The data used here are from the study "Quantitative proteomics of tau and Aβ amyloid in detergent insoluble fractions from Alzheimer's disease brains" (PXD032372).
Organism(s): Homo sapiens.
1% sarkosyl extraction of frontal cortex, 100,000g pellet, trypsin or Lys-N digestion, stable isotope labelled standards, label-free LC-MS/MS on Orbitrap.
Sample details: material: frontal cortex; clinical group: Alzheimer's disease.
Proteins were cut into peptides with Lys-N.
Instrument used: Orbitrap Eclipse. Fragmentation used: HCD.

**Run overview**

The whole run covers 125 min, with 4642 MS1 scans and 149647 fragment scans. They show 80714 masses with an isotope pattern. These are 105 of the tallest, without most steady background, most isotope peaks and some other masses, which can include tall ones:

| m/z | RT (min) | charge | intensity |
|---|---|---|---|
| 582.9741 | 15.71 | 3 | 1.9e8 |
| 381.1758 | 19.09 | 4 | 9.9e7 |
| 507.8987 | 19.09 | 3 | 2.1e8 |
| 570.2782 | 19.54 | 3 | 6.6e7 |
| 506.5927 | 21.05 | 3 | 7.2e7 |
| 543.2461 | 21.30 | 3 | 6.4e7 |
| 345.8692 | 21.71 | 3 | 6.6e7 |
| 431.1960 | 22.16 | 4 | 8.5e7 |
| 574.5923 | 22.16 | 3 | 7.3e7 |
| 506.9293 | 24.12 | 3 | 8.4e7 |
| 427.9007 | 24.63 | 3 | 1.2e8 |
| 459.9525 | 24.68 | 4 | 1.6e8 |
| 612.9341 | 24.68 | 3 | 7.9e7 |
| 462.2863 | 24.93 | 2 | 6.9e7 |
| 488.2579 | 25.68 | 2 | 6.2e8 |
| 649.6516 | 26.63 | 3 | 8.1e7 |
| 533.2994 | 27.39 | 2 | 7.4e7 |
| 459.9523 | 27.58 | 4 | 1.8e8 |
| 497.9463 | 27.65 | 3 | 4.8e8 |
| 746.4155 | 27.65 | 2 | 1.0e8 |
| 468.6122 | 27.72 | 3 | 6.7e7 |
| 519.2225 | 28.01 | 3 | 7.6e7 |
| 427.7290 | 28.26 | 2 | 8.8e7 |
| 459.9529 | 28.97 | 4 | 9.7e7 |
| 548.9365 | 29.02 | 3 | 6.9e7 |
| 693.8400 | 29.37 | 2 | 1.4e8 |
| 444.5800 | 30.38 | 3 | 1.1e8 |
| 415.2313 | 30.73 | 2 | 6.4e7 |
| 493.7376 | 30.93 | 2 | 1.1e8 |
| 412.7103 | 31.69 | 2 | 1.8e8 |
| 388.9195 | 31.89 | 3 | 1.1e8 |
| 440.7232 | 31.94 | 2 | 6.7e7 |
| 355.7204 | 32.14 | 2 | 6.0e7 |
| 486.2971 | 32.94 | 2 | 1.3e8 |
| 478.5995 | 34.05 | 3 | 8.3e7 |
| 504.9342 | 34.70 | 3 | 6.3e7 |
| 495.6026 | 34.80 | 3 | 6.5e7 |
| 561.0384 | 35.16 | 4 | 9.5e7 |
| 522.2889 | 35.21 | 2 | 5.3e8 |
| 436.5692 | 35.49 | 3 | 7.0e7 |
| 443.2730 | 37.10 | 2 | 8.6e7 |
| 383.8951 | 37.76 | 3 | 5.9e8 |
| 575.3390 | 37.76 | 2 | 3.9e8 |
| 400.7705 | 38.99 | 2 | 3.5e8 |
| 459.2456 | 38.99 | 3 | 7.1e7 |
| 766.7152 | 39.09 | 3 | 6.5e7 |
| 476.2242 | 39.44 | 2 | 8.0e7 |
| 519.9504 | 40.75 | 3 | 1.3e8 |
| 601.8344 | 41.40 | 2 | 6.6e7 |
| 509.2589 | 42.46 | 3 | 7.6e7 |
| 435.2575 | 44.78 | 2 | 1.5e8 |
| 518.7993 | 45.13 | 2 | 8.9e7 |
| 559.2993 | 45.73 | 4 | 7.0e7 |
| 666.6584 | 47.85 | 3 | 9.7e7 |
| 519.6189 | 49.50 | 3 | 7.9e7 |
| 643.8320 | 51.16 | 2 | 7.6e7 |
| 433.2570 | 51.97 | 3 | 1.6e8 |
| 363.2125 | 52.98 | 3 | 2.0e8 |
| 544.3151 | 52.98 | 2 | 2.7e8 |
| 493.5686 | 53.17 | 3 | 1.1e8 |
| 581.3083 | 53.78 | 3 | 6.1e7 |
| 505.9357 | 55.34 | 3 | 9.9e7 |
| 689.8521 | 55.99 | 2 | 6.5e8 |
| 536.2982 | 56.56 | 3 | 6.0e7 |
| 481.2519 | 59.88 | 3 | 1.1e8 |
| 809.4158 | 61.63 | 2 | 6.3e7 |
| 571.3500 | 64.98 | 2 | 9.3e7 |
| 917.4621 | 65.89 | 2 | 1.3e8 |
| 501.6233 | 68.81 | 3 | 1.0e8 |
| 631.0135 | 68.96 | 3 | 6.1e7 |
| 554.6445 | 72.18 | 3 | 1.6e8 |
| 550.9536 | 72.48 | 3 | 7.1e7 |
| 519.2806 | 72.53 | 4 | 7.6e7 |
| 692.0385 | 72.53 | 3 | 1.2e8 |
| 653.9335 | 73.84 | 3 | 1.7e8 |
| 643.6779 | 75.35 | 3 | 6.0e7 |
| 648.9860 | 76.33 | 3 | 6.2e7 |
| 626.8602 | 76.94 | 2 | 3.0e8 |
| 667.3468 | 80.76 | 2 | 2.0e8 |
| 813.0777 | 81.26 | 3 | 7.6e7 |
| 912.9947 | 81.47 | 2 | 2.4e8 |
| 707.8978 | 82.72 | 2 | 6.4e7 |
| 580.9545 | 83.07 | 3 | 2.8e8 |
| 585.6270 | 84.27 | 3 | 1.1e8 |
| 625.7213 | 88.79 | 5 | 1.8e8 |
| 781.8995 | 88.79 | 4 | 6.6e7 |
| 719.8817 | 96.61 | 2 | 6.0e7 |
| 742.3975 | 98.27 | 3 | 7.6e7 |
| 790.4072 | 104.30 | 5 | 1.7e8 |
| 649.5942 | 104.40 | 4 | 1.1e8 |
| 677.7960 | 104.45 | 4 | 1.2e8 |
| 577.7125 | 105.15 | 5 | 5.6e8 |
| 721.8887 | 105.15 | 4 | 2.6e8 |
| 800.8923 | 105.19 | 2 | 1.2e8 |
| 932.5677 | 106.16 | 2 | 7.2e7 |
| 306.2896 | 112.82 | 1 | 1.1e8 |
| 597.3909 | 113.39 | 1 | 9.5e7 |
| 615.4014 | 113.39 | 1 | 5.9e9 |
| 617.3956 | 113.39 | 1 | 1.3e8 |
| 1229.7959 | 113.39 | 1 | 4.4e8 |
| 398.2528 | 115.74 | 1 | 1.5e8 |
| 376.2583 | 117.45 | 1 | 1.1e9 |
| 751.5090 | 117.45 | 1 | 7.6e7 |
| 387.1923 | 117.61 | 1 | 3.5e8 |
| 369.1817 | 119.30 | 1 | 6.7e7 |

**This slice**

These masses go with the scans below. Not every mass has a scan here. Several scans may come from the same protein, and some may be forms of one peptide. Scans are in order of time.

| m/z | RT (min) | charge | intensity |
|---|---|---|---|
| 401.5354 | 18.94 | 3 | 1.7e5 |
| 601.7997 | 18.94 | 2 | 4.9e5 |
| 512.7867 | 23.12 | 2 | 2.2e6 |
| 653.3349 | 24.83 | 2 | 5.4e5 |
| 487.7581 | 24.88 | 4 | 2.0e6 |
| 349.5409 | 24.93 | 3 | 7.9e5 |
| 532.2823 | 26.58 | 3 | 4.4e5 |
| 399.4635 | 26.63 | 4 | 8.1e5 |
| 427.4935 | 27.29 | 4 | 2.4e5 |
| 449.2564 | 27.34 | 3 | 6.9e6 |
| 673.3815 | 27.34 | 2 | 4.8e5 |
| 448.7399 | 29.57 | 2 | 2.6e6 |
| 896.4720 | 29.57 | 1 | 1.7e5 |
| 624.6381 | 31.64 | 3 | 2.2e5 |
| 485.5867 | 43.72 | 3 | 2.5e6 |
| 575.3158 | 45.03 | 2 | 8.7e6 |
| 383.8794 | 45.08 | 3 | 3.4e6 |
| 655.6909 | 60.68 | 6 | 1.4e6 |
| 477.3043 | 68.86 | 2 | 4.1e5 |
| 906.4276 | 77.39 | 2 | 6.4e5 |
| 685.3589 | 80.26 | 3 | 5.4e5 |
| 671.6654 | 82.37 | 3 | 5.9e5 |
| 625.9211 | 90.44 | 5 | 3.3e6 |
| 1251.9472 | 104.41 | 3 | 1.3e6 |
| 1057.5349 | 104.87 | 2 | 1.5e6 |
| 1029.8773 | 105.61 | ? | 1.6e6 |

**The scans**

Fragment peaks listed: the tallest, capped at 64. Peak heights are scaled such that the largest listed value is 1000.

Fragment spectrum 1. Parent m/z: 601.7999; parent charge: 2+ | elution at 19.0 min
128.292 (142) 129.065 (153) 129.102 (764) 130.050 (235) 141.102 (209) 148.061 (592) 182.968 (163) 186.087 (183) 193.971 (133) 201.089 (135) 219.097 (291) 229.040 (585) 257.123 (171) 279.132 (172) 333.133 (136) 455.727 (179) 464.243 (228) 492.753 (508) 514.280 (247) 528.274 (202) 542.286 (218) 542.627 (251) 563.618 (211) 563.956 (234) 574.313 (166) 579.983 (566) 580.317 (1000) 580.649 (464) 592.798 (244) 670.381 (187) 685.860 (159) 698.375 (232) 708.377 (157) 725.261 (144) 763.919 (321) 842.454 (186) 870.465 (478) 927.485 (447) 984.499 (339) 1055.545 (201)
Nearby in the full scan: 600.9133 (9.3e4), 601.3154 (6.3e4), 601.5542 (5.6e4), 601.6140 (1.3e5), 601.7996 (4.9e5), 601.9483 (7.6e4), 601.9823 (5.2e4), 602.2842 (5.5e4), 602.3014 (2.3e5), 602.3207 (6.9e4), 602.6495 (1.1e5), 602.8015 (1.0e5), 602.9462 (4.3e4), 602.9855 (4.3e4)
Fragment ions: 148.061 (y1 +E), 219.097 (y2 +A), 698.375 (b7), 870.465 (b9 +TA), 927.485 (b10 +G), 464.243 (b10 2+), 984.499 (b11 +G), 492.753 (b11 2+), 1055.545 (b12 +A), 528.274 (b12 2+), 130.050 (y1-H2O), 201.089 (y2-H2O), 455.727 (b10-NH3 2+), 670.381 (a7), 592.798 (precursor-H2O 2+), 186.087 (int AGG), 257.123 (int AGGA)
Possible identities:
#1 KRMGPGATAGGAE	90%
Source protein: Ras-related protein Rab-1A (RAB1A, P62820)

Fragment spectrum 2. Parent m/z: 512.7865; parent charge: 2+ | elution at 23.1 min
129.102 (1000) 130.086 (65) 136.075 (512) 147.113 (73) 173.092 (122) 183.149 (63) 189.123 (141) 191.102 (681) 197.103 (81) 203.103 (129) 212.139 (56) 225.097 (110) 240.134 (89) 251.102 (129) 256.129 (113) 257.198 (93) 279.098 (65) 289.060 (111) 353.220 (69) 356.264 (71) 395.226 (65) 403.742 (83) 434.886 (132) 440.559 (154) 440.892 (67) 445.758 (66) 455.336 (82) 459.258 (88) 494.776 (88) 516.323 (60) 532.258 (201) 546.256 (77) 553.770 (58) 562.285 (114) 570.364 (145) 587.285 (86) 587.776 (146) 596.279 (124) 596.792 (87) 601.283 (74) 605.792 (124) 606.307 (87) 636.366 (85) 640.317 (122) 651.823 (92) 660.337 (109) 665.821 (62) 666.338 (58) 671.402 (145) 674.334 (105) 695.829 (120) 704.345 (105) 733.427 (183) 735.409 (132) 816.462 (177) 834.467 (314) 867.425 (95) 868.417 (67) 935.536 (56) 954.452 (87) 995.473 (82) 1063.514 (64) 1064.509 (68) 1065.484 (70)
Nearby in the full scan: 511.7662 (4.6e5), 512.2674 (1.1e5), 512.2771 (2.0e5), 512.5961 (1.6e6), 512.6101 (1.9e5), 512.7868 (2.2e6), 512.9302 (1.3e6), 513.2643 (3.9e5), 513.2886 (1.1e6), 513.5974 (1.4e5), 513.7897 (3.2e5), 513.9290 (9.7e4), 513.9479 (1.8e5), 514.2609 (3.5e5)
Fragment ions: 191.102 (y2 +TA), 257.198 (b2 +KK), 356.264 (b3 +V), 455.336 (b4 +V), 570.364 (b5 +D), 733.427 (b6 +Y), 834.467 (b7 +T), 935.536 (b8 +T), 173.092 (y2-H2O), 816.462 (b7-H2O), 459.258 (b8-H2O 2+), 136.075 (imm. Y)
Possible identities:
#1 KKVVDYTTA	99%
Source protein: Ras-related protein Rab-1A (RAB1A, P62820)

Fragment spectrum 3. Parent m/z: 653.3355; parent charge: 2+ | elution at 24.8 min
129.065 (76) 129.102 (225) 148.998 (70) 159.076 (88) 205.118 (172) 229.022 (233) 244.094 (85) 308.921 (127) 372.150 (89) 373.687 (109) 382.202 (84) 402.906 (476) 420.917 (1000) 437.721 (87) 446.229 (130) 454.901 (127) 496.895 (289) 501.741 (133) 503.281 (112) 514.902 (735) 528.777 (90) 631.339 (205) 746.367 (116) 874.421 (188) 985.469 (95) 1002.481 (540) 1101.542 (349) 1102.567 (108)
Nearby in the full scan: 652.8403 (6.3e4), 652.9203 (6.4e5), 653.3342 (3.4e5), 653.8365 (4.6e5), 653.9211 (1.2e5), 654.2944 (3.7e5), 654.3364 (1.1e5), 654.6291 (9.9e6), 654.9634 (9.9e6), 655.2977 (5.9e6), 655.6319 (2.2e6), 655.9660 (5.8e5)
Fragment ions: 205.118 (y2 +VS), 503.281 (b5), 631.339 (b6 +Q), 746.367 (b7 +D), 373.687 (b7 2+), 874.421 (b8 +Q), 437.721 (b8 2+), 1002.481 (b9 +Q), 501.741 (b9 2+), 1101.542 (b10 +V), 985.469 (b9-NH3), 372.150 (int QDQ)
Possible identities:
#1 KSSTVQDQQVVS	99%
Source protein: Actin-binding protein WASF3 (WASF3, Q9UPY6)

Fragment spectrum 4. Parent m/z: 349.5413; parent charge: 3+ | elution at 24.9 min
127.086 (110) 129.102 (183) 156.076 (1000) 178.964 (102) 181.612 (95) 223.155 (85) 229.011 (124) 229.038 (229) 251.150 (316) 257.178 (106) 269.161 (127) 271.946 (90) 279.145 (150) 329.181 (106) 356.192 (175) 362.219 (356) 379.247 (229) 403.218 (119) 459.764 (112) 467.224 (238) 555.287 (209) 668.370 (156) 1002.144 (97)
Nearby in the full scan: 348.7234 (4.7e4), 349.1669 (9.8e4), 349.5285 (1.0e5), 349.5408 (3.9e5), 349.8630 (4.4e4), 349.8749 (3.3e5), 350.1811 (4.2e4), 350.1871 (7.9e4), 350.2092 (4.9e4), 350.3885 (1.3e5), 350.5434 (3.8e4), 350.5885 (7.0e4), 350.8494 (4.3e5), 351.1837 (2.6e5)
Fragment ions: 156.076 (y1 +H), 269.161 (y2 +L), 356.192 (y3 +S), 555.287 (y5 +AQ), 668.370 (y6 +L), 403.218 (y7 2+ +H), 459.764 (y8 2+ +I), 379.247 (b3 +KIH), 251.150 (y2-H2O), 467.224 (y4-NH3), 362.219 (b3-NH3), 181.612 (b3-NH3 2+), 329.181 (int QSL)
Possible identities:
#1 KIHLAQSLH	99%
Source protein: Exportin-2 (CSE1L, P55060)

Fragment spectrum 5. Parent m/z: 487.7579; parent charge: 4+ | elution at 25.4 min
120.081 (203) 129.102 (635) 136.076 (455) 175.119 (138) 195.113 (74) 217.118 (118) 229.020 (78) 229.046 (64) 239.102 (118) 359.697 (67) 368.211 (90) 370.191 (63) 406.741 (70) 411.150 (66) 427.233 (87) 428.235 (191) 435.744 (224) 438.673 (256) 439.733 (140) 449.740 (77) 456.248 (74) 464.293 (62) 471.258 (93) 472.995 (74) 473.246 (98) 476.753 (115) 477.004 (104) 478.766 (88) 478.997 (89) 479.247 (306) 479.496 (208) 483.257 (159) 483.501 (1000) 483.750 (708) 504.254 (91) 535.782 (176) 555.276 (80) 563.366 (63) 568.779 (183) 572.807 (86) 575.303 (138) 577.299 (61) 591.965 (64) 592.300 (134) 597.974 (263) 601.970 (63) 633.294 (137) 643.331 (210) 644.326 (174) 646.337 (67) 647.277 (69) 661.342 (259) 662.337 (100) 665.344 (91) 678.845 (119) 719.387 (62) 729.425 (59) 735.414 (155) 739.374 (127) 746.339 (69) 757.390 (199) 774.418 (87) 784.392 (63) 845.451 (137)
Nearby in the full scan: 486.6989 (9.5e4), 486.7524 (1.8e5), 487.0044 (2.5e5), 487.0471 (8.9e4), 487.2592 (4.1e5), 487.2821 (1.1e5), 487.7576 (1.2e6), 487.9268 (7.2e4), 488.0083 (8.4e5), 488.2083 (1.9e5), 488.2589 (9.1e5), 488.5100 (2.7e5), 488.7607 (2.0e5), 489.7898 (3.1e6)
Fragment ions: 175.119 (y1 +R), 439.733 (y7 2+), 504.254 (y8 2+ +E), 568.779 (y9 2+ +E), 633.294 (y10 2+ +E), 555.276 (y13 3+ +REL), 406.741 (b6 2+), 471.258 (b7 2+ +E), 535.782 (b8 2+ +E), 643.331 (b10 2+ +TN), 678.845 (b11 2+ +A), 591.965 (b14 3+ +FNR), 428.235 (y3-NH3), 575.303 (y4-NH3), 646.337 (y5-NH3), 577.299 (b9-H2O 2+), 483.257 (precursor-H2O 4+), 483.501 (precursor-NH3 4+), 120.081 (imm. F), 483.750 (precursor-NH3 4+ M+1), 592.300 (b14 3+ M+1)
Possible identities:
#1 KRRELEEETNAFNRR	99%
Source protein: Septin-8 (SEPTIN8, Q92599)

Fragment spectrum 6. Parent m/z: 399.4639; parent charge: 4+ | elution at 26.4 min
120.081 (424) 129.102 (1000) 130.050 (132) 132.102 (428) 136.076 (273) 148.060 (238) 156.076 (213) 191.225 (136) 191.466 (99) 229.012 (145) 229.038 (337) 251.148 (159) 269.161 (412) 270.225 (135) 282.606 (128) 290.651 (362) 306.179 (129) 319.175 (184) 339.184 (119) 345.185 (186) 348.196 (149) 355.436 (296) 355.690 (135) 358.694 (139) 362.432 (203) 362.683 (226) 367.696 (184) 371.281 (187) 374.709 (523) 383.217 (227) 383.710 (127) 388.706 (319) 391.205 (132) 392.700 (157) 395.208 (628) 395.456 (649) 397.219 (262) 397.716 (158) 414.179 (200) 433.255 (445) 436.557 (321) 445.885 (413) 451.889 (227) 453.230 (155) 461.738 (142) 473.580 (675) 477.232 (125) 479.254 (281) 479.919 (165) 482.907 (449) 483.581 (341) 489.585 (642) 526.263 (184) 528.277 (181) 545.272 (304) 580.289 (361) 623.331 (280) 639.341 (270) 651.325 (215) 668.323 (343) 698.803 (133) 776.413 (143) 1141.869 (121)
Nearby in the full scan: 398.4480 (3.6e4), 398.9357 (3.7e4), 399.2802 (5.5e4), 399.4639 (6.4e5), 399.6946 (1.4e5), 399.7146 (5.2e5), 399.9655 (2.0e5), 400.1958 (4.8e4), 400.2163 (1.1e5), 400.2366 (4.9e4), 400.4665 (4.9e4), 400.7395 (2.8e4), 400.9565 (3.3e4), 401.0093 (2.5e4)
Fragment ions: 132.102 (y1 +L), 269.161 (y2 +H), 545.272 (y4 +FE), 489.585 (y11 3+), 397.219 (b6 2+), 461.738 (b7 2+ +E), 251.148 (y2-H2O), 392.700 (y6-H2O 2+), 526.263 (b4-NH3), 639.341 (b5-NH3), 388.706 (b6-NH3 2+), 453.230 (b7-NH3 2+), 395.208 (precursor-NH3 4+), 414.179 (int FEH), 528.277 (int EREL), 120.081 (imm. F), 395.456 (precursor-NH3 4+ M+1)
Possible identities:
#1 KERELHEKFEHL	99%
Source protein: Septin-8 (SEPTIN8, Q92599)

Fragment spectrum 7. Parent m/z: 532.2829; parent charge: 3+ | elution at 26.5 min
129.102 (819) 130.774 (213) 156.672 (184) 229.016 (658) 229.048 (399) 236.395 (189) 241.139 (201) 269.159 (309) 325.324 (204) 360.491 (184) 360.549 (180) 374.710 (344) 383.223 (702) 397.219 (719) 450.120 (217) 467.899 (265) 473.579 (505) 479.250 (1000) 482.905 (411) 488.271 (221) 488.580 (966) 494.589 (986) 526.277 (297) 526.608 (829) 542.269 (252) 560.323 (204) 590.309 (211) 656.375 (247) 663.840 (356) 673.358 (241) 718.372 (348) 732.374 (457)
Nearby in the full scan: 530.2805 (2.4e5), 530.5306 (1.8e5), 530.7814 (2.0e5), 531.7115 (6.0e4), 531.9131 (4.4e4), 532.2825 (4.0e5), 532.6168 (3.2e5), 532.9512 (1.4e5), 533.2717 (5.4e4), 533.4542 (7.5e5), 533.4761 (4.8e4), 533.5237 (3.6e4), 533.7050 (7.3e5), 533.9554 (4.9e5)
Fragment ions: 269.159 (y2 +HL), 673.358 (y5 +KFE), 656.375 (b5), 397.219 (b6 2+ +H), 663.840 (b10 2+), 732.374 (b11 2+ +H), 590.309 (b9-H2O 2+), 526.277 (precursor-H2O 3+), 526.608 (precursor-NH3 3+), 542.269 (int HEKF)
Possible identities:
#1 KERELHEKFEHL	90%
Source protein: Septin-8 (SEPTIN8, Q92599)

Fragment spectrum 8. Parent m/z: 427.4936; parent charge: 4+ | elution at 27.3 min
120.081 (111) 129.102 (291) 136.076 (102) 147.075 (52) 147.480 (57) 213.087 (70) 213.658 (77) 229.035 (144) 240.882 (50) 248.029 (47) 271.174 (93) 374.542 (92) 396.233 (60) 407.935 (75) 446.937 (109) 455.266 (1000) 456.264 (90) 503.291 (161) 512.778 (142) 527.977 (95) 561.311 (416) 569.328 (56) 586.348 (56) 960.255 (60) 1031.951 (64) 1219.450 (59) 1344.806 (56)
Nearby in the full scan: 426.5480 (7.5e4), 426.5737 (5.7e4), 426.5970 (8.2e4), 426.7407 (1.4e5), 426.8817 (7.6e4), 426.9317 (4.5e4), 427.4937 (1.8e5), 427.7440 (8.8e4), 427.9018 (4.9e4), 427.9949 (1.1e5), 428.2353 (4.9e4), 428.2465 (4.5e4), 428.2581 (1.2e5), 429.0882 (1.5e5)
Fragment ions: 455.266 (y8 2+), 512.778 (y9 2+ +D), 561.311 (y10 2+ +P), 374.542 (y10 3+), 129.102 (b2 2+ +KK), 586.348 (b5 +TLD), 569.328 (b5-NH3), 213.087 (int DP)
Possible identities:
#1 KKTLDPDPAIRRPAE	90%
Source protein: Exportin-2 (CSE1L, P55060)

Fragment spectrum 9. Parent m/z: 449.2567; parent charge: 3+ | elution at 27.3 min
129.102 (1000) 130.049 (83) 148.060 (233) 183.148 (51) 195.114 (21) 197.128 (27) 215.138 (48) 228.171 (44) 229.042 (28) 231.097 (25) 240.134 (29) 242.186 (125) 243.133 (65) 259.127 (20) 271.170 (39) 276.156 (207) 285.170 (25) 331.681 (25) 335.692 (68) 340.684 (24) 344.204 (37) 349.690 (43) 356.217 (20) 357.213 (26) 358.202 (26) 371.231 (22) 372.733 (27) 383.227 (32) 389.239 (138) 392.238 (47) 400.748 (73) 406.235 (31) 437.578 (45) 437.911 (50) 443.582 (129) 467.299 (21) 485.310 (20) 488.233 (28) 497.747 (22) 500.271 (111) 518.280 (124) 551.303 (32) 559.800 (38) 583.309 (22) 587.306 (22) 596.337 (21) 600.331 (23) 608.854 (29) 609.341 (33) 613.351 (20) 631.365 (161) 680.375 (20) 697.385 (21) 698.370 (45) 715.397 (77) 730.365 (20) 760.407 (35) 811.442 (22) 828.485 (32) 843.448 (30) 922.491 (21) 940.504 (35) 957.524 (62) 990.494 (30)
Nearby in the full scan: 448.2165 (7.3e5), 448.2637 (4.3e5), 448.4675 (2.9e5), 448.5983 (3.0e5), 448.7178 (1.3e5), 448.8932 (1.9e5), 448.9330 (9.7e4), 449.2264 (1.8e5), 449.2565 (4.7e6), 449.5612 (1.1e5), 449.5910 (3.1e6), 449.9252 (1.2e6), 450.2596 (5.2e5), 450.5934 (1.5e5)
Fragment ions: 148.060 (y1 +E), 276.156 (y2 +K), 389.239 (y3 +L), 518.280 (y4 +E), 631.365 (y5 +L), 760.407 (y6 +E), 990.494 (y8 +ET), 559.800 (y9 2+ +K), 228.171 (b2 +KV), 485.310 (b4 +KE), 715.397 (b6 +TE), 358.202 (b6 2+), 828.485 (b7 +L), 957.524 (b8 +E), 130.049 (y1-H2O), 259.127 (y2-NH3), 371.231 (y3-H2O), 500.271 (y4-H2O), 613.351 (y5-H2O), 843.448 (y7-H2O), 600.331 (y10-H2O 2+), 467.299 (b4-H2O), 285.170 (b5-NH3 2+), 697.385 (b6-H2O), 698.370 (b6-NH3), 349.690 (b6-NH3 2+), 406.235 (b7-NH3 2+), 940.504 (b8-NH3), 443.582 (precursor-NH3 3+), 215.138 (int EL-CO), 231.097 (int ET), 242.186 (int LK), 243.133 (int EL), 356.217 (int LEL), 357.213 (int VKE), 488.233 (int KETE)
Possible identities:
#1 KVKETELELKE	99%
Source protein: Septin-8 (SEPTIN8, Q92599)

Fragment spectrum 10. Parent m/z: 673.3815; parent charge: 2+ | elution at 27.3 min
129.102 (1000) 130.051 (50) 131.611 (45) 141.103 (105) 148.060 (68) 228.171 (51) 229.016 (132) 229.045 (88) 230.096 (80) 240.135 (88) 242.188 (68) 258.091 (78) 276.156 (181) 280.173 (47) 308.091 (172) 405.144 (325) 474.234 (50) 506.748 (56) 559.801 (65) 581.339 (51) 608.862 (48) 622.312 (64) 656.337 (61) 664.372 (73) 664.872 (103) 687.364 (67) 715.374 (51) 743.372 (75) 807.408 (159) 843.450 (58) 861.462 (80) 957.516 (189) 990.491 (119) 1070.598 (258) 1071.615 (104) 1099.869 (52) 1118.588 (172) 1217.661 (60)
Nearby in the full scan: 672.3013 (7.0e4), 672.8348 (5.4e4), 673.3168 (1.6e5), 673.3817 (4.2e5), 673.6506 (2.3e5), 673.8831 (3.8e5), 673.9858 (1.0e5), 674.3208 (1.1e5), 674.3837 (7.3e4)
Same neutral mass as scan 9, in a different charge state and at about the same time. Recurring here: scan 9's b2, b8, y1, y2, y8 and y9 2+.
Fragment ions: 148.060 (y1 +E), 276.156 (y2 +K), 861.462 (y7), 990.491 (y8 +E), 1118.588 (y9 +K), 559.801 (y9 2+), 1217.661 (y10 +V), 228.171 (b2 +KV), 957.516 (b8), 1070.598 (b9 +L), 130.051 (y1-H2O), 743.372 (y6-NH3), 843.450 (y7-H2O), 664.372 (precursor-H2O 2+), 664.872 (precursor-NH3 2+)
Possible identities:
#1 KVKETELELKE	99%
Source protein: Septin-8 (SEPTIN8, Q92599)

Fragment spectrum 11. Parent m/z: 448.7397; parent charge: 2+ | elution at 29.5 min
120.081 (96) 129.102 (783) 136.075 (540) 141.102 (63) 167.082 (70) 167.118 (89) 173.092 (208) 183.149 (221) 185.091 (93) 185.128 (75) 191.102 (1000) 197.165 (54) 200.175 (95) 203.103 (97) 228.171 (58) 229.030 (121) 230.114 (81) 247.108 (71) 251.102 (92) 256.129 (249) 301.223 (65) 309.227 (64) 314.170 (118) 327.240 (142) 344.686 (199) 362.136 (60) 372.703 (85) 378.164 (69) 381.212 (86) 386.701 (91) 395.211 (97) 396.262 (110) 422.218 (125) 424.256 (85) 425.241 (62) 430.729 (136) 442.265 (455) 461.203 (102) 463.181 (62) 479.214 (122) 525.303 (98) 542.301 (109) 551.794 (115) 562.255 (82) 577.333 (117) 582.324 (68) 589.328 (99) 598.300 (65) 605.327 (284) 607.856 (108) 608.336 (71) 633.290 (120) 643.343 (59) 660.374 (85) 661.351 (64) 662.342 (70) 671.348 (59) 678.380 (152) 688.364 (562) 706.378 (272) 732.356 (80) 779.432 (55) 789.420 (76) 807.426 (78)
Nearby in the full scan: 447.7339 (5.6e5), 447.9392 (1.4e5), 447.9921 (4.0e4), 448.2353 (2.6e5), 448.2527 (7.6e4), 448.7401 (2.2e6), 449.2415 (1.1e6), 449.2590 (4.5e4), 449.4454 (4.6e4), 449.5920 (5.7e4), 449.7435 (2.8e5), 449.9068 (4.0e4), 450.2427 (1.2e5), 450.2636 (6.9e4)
Compared with scan 2, this peptide measures about 128.09 Da lighter. Recurring here: scan 2's y2. Shifted by that mass: scan 2's b3 to 228.171 (b2 here), b4 to 327.240 (b3 here), b5 to 442.265 (b4 here), b6 to 605.327 (b5 here), b7 to 706.378 (b6 here).
Fragment ions: 191.102 (y2 +TA), 228.171 (b2 +KV), 327.240 (b3 +V), 442.265 (b4 +D), 605.327 (b5 +Y), 706.378 (b6 +T), 807.426 (b7 +T), 173.092 (y2-H2O), 309.227 (b3-H2O), 424.256 (b4-H2O), 425.241 (b4-NH3), 688.364 (b6-H2O), 344.686 (b6-H2O 2+), 789.420 (b7-H2O), 395.211 (b7-H2O 2+), 200.175 (a2), 577.333 (a5), 678.380 (a6), 779.432 (a7), 185.091 (int TT-H2O), 203.103 (int TT), 314.170 (int VVD), 378.164 (int VDY), 479.214 (int VDYT), 136.075 (imm. Y)
Possible identities:
#1 KVVDYTTA	99%
Source protein: Ras-related protein Rab-1A (RAB1A, P62820)

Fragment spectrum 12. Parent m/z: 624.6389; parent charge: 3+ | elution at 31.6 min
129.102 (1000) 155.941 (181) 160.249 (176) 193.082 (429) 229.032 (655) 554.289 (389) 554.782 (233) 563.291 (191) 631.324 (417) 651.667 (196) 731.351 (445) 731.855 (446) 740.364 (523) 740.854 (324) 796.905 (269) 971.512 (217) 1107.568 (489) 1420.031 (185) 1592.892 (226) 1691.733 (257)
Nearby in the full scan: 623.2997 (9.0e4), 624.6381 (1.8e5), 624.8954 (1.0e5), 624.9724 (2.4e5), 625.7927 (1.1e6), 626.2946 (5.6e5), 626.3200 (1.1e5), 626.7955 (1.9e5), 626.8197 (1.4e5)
Fragment ions: 193.082 (y2 +SS), 1107.568 (b10), 554.289 (b10 2+), 631.324 (b12 2+ +PG), 740.364 (b14 2+ +MS), 796.905 (b15 2+ +L), 731.351 (b14-H2O 2+), 731.855 (b14-NH3 2+)
Possible identities:
#1 KNRSDIGAHQPGMSLSSS	90%
Source protein: Septin-8 (SEPTIN8, Q92599)

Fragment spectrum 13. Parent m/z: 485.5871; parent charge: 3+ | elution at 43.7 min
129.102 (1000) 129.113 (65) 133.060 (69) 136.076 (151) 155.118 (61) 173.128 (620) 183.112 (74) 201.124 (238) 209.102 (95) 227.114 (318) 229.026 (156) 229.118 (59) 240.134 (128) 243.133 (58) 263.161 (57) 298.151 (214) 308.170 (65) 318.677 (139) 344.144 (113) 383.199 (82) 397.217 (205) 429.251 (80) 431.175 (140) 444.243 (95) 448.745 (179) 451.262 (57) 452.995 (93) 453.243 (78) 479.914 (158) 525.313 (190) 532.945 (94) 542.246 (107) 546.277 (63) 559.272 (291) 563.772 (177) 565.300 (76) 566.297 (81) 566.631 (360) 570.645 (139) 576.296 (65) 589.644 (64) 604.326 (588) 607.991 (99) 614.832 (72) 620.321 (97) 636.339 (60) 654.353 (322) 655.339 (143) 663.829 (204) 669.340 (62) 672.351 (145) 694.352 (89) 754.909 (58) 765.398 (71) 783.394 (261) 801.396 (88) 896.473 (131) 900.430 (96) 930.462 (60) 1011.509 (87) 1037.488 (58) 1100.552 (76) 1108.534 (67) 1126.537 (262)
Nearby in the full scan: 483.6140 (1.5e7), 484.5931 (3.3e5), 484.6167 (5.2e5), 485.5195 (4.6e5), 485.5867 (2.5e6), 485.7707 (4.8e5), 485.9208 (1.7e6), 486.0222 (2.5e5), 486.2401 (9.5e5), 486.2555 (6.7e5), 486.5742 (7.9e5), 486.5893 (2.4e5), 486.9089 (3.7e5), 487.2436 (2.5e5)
Fragment ions: 227.114 (y2 +HA), 298.151 (y3 +A), 397.217 (y4 +V), 525.313 (y5 +K), 263.161 (y5 2+), 654.353 (y6 +E), 783.394 (y7 +E), 896.473 (y8 +L), 448.745 (y8 2+), 1011.509 (y9 +D), 1126.537 (y10 +D), 563.772 (y10 2+), 620.321 (y11 2+ +I), 663.829 (y12 2+ +S), 444.243 (b4), 559.272 (b5 +D), 672.351 (b6 +L), 801.396 (b7 +E), 209.102 (y2-H2O), 636.339 (y6-H2O), 318.677 (y6-H2O 2+), 383.199 (y7-H2O 2+), 1108.534 (y10-H2O), 542.246 (b5-NH3), 479.914 (precursor-NH3 3+), 173.128 (int SI-CO), 183.112 (int SI-H2O), 201.124 (int SI), 229.118 (int ID), 243.133 (int LE), 308.170 (int VAH), 344.144 (int IDD), 431.175 (int SIDD)
Possible identities:
#1 KSIDDLEEKVAHA	99%
Source protein: Isoform 3 of Tropomyosin alpha-1 chain (TPM1, P09493-3) (or a close relative)

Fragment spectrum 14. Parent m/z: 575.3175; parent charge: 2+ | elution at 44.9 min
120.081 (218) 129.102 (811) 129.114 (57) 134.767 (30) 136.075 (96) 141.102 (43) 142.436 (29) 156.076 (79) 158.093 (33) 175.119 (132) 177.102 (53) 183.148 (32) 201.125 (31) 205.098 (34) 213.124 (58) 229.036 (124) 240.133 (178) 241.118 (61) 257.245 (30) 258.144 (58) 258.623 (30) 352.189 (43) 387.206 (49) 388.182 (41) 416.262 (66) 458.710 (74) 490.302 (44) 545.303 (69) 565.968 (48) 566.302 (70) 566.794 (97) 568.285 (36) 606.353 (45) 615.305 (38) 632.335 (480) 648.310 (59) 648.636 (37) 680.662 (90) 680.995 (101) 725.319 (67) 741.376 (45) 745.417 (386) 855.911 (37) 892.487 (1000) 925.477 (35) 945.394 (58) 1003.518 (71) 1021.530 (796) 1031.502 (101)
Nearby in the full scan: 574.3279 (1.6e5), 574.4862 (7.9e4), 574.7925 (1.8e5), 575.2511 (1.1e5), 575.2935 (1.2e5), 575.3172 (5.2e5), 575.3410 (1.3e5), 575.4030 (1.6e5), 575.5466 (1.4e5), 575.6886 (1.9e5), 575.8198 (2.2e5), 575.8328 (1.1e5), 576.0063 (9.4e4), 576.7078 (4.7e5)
Fragment ions: 175.119 (y1 +R), 416.262 (y3 +LQ), 545.303 (y4 +E), 632.335 (y5 +S), 745.417 (y6 +L), 892.487 (y7 +F), 1021.530 (y8 +E), 258.144 (b2 +KE), 158.093 (y1-NH3), 615.305 (y5-NH3), 1003.518 (y8-H2O), 240.133 (b2-H2O), 241.118 (b2-NH3), 387.206 (b3-H2O), 388.182 (b3-NH3), 201.125 (int LS), 120.081 (imm. F), 129.114 (imm. R)
Possible identities:
#1 KEFLSELQR	99%
Source protein: Septin-8 (SEPTIN8, Q92599)

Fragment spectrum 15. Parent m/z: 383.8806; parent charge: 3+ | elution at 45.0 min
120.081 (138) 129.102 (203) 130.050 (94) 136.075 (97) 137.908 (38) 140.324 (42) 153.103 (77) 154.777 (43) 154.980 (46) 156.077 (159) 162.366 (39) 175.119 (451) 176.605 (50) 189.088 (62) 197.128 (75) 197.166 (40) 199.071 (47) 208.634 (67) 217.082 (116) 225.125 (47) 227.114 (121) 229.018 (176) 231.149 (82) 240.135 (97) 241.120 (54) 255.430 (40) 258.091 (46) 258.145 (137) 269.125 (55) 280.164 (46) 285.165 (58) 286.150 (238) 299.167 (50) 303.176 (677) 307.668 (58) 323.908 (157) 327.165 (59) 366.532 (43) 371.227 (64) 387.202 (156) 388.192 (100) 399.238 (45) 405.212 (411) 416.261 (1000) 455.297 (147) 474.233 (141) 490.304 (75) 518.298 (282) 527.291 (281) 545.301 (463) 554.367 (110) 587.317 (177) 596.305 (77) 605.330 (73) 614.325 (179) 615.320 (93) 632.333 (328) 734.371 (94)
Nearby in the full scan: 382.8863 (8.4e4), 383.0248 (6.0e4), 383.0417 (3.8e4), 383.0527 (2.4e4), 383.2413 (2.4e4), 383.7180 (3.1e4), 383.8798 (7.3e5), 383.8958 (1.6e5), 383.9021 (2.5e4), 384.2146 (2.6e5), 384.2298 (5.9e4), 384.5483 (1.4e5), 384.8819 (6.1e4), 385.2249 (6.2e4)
The same neutral mass as scan 14, at another charge and at about the same time. Shared peaks include that scan's b2, y1, y3, y4 and y5.
Fragment ions: 175.119 (y1 +R), 303.176 (y2 +Q), 416.261 (y3 +L), 208.634 (y3 2+), 545.301 (y4 +E), 632.333 (y5 +S), 258.145 (b2 +KE), 405.212 (b3 +F), 518.298 (b4 +L), 605.330 (b5 +S), 734.371 (b6 +E), 285.165 (y2-H2O), 286.150 (y2-NH3), 399.238 (y3-NH3), 527.291 (y4-H2O), 614.325 (y5-H2O), 307.668 (y5-H2O 2+), 240.135 (b2-H2O), 241.120 (b2-NH3), 387.202 (b3-H2O), 388.192 (b3-NH3), 587.317 (b5-H2O), 490.304 (a4), 189.088 (int SE-CO), 199.071 (int SE-H2O), 217.082 (int SE), 120.081 (imm. F)
Possible identities:
#1 KEFLSELQR	99%
Source protein: Septin-8 (SEPTIN8, Q92599)

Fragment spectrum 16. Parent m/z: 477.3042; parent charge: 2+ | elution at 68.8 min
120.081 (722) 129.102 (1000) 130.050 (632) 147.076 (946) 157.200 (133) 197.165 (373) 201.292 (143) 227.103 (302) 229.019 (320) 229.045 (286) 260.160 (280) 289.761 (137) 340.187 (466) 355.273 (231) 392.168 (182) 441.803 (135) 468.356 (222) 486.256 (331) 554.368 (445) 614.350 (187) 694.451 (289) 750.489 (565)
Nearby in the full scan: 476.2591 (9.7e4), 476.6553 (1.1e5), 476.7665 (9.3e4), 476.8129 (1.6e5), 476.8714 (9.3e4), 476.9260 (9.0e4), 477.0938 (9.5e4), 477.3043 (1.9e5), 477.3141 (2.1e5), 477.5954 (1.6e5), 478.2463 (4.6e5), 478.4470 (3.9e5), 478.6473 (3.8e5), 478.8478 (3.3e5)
Fragment ions: 147.076 (y1 +Q), 260.160 (y2 +I), 486.256 (y4 +PE), 355.273 (b3 +KII), 468.356 (b4 +I), 694.451 (b6 +PE), 130.050 (y1-NH3), 340.187 (int IPE)
Possible identities:
#1 KIIIPEIQ	90%
Source protein: Exportin-2 (CSE1L, P55060)

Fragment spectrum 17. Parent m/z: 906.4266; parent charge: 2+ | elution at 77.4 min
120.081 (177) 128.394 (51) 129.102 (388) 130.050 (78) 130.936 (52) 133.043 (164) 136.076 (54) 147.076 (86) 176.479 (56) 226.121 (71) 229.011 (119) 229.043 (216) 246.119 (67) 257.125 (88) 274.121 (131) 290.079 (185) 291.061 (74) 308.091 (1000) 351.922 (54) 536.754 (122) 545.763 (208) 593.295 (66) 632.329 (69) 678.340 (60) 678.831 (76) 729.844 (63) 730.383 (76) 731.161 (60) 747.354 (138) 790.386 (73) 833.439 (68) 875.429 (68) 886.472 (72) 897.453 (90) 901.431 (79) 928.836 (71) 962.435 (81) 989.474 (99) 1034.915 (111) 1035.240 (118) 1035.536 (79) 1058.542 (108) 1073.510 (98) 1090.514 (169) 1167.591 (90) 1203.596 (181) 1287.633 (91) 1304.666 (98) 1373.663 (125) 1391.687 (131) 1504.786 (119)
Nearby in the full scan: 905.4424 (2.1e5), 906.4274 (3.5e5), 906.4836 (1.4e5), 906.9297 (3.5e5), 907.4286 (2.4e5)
Fragment ions: 308.091 (y2 +C(cam)E), 632.329 (b5), 747.354 (b6 +D), 875.429 (b7 +Q), 989.474 (b8 +N), 1090.514 (b9 +T), 545.763 (b9 2+), 1203.596 (b10 +L), 1304.666 (b11 +T), 1391.687 (b12 +S), 1504.786 (b13 +I), 130.050 (y1-H2O), 290.079 (y2-H2O), 226.121 (b2-NH3), 1073.510 (b9-NH3), 536.754 (b9-H2O 2+), 593.295 (b10-H2O 2+), 1287.633 (b11-NH3), 1373.663 (b12-H2O), 274.121 (int IC(cam)), 120.081 (imm. F), 133.043 (imm. C(cam))
Possible identities:
#1 KNLFEDQNTLTSIC(cam)E	99%
Source protein: Exportin-2 (CSE1L, P55060)

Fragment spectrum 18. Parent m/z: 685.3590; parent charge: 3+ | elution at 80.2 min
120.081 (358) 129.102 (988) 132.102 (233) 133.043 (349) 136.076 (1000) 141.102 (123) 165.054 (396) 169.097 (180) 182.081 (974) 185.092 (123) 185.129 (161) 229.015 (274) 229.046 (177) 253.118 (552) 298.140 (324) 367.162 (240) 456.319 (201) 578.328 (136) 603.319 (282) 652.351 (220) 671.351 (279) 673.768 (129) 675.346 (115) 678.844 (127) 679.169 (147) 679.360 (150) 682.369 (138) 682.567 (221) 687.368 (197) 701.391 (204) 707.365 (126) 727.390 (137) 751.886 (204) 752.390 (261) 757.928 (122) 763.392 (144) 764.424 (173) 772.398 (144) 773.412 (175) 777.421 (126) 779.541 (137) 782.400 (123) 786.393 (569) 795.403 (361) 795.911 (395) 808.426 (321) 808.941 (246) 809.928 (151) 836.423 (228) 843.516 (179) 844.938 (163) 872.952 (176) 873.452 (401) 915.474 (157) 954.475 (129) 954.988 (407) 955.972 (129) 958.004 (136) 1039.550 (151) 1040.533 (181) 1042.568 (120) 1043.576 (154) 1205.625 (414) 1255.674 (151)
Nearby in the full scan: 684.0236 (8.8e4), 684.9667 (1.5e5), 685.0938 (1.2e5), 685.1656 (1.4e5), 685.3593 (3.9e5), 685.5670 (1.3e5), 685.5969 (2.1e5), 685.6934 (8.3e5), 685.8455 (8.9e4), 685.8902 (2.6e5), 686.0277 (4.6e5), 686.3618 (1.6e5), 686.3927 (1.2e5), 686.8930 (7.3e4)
Fragment ions: 182.081 (y1 +Y), 253.118 (y2 +A), 752.390 (y7), 1042.568 (b9), 1205.625 (b10 +Y), 603.319 (b10 2+), 687.368 (b12 2+ +PA), 751.886 (b13 2+ +E), 795.403 (b14 2+ +S), 844.938 (b15 2+ +V), 954.475 (y17-H2O 2+), 678.844 (b12-NH3 2+), 786.393 (b14-H2O 2+), 836.423 (b15-NH3 2+), 679.360 (precursor-H2O 3+), 141.102 (int PA-CO), 169.097 (int PA), 185.129 (int LA), 298.140 (int PAE), 120.081 (imm. F), 136.076 (imm. Y), 795.911 (b14 2+ M+1), 1043.576 (b9 M+1)
Possible identities:
#1 KLKDPANFQYPAESVLAY	99%
Source protein: NAD(P)H dehydrogenase [quinone] 1 (NQO1, P15559)

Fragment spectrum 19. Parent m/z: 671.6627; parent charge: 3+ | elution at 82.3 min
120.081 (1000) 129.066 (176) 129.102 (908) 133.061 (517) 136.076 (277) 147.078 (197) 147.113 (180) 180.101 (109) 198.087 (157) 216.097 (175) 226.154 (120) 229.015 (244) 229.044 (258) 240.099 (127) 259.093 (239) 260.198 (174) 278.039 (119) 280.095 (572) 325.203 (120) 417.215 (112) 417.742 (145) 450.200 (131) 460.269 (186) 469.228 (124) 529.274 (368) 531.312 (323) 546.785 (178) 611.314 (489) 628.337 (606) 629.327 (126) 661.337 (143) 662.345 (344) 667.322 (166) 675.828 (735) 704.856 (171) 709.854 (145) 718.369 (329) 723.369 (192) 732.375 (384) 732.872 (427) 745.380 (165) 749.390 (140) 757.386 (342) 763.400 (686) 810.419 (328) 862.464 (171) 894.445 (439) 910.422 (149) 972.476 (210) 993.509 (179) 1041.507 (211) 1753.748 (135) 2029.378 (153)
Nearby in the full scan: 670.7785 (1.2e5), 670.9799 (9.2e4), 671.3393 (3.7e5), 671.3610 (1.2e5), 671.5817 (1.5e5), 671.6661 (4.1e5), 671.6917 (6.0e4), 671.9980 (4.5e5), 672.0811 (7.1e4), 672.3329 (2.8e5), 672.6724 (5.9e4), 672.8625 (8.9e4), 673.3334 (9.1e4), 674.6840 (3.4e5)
Fragment ions: 147.113 (y1 +K), 260.198 (y2 +I), 460.269 (y4 +AE), 531.312 (y5 +A), 662.345 (y6 +M), 763.400 (y7 +T), 894.445 (y8 +M), 1041.507 (y9 +F), 529.274 (b5), 628.337 (b6 +V), 757.386 (b7 +E), 972.476 (b9 +QS), 129.102 (y1-H2O), 745.380 (y7-H2O), 611.314 (b6-NH3), 667.322 (b12-H2O 2+), 120.081 (imm. F)
Possible identities:
#1 KNATNVEQSFMTMAAEIK	99%
Source protein: Ras-related protein Rab-1A (RAB1A, P62820)

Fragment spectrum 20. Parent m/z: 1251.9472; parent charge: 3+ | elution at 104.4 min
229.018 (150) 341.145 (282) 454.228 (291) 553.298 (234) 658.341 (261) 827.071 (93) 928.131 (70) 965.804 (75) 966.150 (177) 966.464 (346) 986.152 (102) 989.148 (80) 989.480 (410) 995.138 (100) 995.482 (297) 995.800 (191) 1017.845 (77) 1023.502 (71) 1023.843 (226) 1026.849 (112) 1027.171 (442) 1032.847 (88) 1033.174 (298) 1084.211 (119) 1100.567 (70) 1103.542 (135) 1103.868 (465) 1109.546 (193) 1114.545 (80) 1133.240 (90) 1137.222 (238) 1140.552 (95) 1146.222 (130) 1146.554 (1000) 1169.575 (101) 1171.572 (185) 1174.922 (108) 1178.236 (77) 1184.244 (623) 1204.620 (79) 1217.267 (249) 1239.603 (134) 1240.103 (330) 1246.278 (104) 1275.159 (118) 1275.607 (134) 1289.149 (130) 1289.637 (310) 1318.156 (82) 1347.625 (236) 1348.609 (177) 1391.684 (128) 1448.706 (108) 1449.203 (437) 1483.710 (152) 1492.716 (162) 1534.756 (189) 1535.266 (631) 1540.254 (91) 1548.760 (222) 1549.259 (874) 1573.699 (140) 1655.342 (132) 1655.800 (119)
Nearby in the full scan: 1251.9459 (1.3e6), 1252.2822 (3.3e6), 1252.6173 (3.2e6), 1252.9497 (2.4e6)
Fragment ions: 658.341 (y6), 1347.625 (b12), 1573.699 (b14 +PE), 1239.603 (b23 2+), 1289.149 (b24 2+ +V), 1448.706 (b27 2+ +GFD), 1548.760 (b29 2+ +SL), 1103.542 (y10-NH3), 1483.710 (b28-NH3 2+), 1540.254 (b29-NH3 2+), 1246.278 (precursor-NH3 3+), 1240.103 (b23 2+ M+1)
Possible identities:
#1 (ac)-AATDLERFSNAEPEPRSLSLGGHVGFDSLPDQLVS	60%
#2 none of these	40%
Source protein: Septin-8 (SEPTIN8, Q92599), if the peptide is right

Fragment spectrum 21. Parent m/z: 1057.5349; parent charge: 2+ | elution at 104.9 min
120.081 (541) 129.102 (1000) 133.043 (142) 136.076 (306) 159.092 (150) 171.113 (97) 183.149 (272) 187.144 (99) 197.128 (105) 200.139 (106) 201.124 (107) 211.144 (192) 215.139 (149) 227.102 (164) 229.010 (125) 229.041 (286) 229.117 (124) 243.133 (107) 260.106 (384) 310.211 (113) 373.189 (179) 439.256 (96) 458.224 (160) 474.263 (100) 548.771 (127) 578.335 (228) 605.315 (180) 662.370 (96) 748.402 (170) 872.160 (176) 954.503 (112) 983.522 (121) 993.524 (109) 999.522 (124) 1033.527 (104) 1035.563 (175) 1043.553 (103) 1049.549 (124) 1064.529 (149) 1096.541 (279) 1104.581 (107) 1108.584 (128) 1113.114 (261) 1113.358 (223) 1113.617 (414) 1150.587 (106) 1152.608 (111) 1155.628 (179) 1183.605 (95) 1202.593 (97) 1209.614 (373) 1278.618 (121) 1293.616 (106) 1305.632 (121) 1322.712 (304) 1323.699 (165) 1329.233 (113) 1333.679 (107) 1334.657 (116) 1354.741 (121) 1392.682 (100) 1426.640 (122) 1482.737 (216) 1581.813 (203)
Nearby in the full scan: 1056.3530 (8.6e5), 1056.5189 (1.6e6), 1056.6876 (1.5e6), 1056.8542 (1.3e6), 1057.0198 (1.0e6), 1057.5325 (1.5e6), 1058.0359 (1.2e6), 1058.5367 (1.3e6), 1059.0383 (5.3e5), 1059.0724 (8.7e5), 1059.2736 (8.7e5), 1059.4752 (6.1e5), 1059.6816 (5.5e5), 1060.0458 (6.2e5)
Fragment ions: 748.402 (b7), 1096.541 (b10 +SFN), 548.771 (b10 2+), 1209.614 (b11 +I), 605.315 (b11 2+), 1322.712 (b12 +L), 1482.737 (b13 +C(cam)), 1581.813 (b14 +V), 171.113 (y2-H2O), 458.224 (y5-H2O), 373.189 (int LC(cam)V), 120.081 (imm. F), 133.043 (imm. C(cam))
Possible identities:
#1 KSVTQGFSFNILC(cam)VGETGIG	90%
Source protein: Septin-8 (SEPTIN8, Q92599)

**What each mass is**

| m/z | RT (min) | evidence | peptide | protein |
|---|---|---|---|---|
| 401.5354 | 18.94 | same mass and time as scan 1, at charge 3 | KRMGPGATAGGAE | RAB1A |
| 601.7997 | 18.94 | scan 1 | KRMGPGATAGGAE | RAB1A |
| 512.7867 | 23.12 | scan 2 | KKVVDYTTA | RAB1A |
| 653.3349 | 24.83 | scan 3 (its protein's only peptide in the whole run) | KSSTVQDQQVVS | WASF3 (rests on one peptide) |
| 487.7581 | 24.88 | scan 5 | KRRELEEETNAFNRR | SEPTIN8 |
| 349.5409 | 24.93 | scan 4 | KIHLAQSLH | CSE1L |
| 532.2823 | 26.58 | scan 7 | KERELHEKFEHL | SEPTIN8 |
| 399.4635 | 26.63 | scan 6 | KERELHEKFEHL | SEPTIN8 |
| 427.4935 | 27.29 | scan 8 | KKTLDPDPAIRRPAE | CSE1L |
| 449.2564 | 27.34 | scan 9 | KVKETELELKE | SEPTIN8 |
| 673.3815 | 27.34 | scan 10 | KVKETELELKE | SEPTIN8 |
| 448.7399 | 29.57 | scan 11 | KVVDYTTA | RAB1A |
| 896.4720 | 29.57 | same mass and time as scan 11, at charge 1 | KVVDYTTA | RAB1A |
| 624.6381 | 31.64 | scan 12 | KNRSDIGAHQPGMSLSSS | SEPTIN8 |
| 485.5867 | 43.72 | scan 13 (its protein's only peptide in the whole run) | KSIDDLEEKVAHA | TPM1 (or a close relative) (rests on one peptide) |
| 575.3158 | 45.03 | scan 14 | KEFLSELQR | SEPTIN8 |
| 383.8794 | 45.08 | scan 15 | KEFLSELQR | SEPTIN8 |
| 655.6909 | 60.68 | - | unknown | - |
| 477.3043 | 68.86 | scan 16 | KIIIPEIQ | CSE1L |
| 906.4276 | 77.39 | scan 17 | KNLFEDQNTLTSIC(cam)E | CSE1L |
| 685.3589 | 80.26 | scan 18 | KLKDPANFQYPAESVLAY | NQO1 |
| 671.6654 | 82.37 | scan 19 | KNATNVEQSFMTMAAEIK | RAB1A |
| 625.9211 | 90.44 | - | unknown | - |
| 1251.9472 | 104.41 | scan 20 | (ac)-AATDLERFSNAEPEPRSLSLGGHVGFDSLPDQLVS (uncertain) | SEPTIN8, if the peptide is right |
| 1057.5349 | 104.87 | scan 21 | KSVTQGFSFNILC(cam)VGETGIG | SEPTIN8 |
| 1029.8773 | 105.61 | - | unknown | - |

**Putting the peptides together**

- Scans 1, 2, 11 and 19: 4 peptides of Ras-related protein Rab-1A (RAB1A, P62820). These scans cover residues 131-139 and 156-186 of its 205 residues.
- Scans 4, 8, 16 and 17: 4 peptides of Exportin-2 (CSE1L, P55060). These scans cover residues 16-30, 331-345, 824-831 and 925-933 of its 971 residues.
- Scans 5, 6, 7, 9, 10, 12, 14, 15 and 21: 6 peptides of Septin-8 (SEPTIN8, Q92599). These scans cover residues 37-56, 331-339, 351-373, 387-401 and 428-445 of its 483 residues. Scan 20 may belong here too.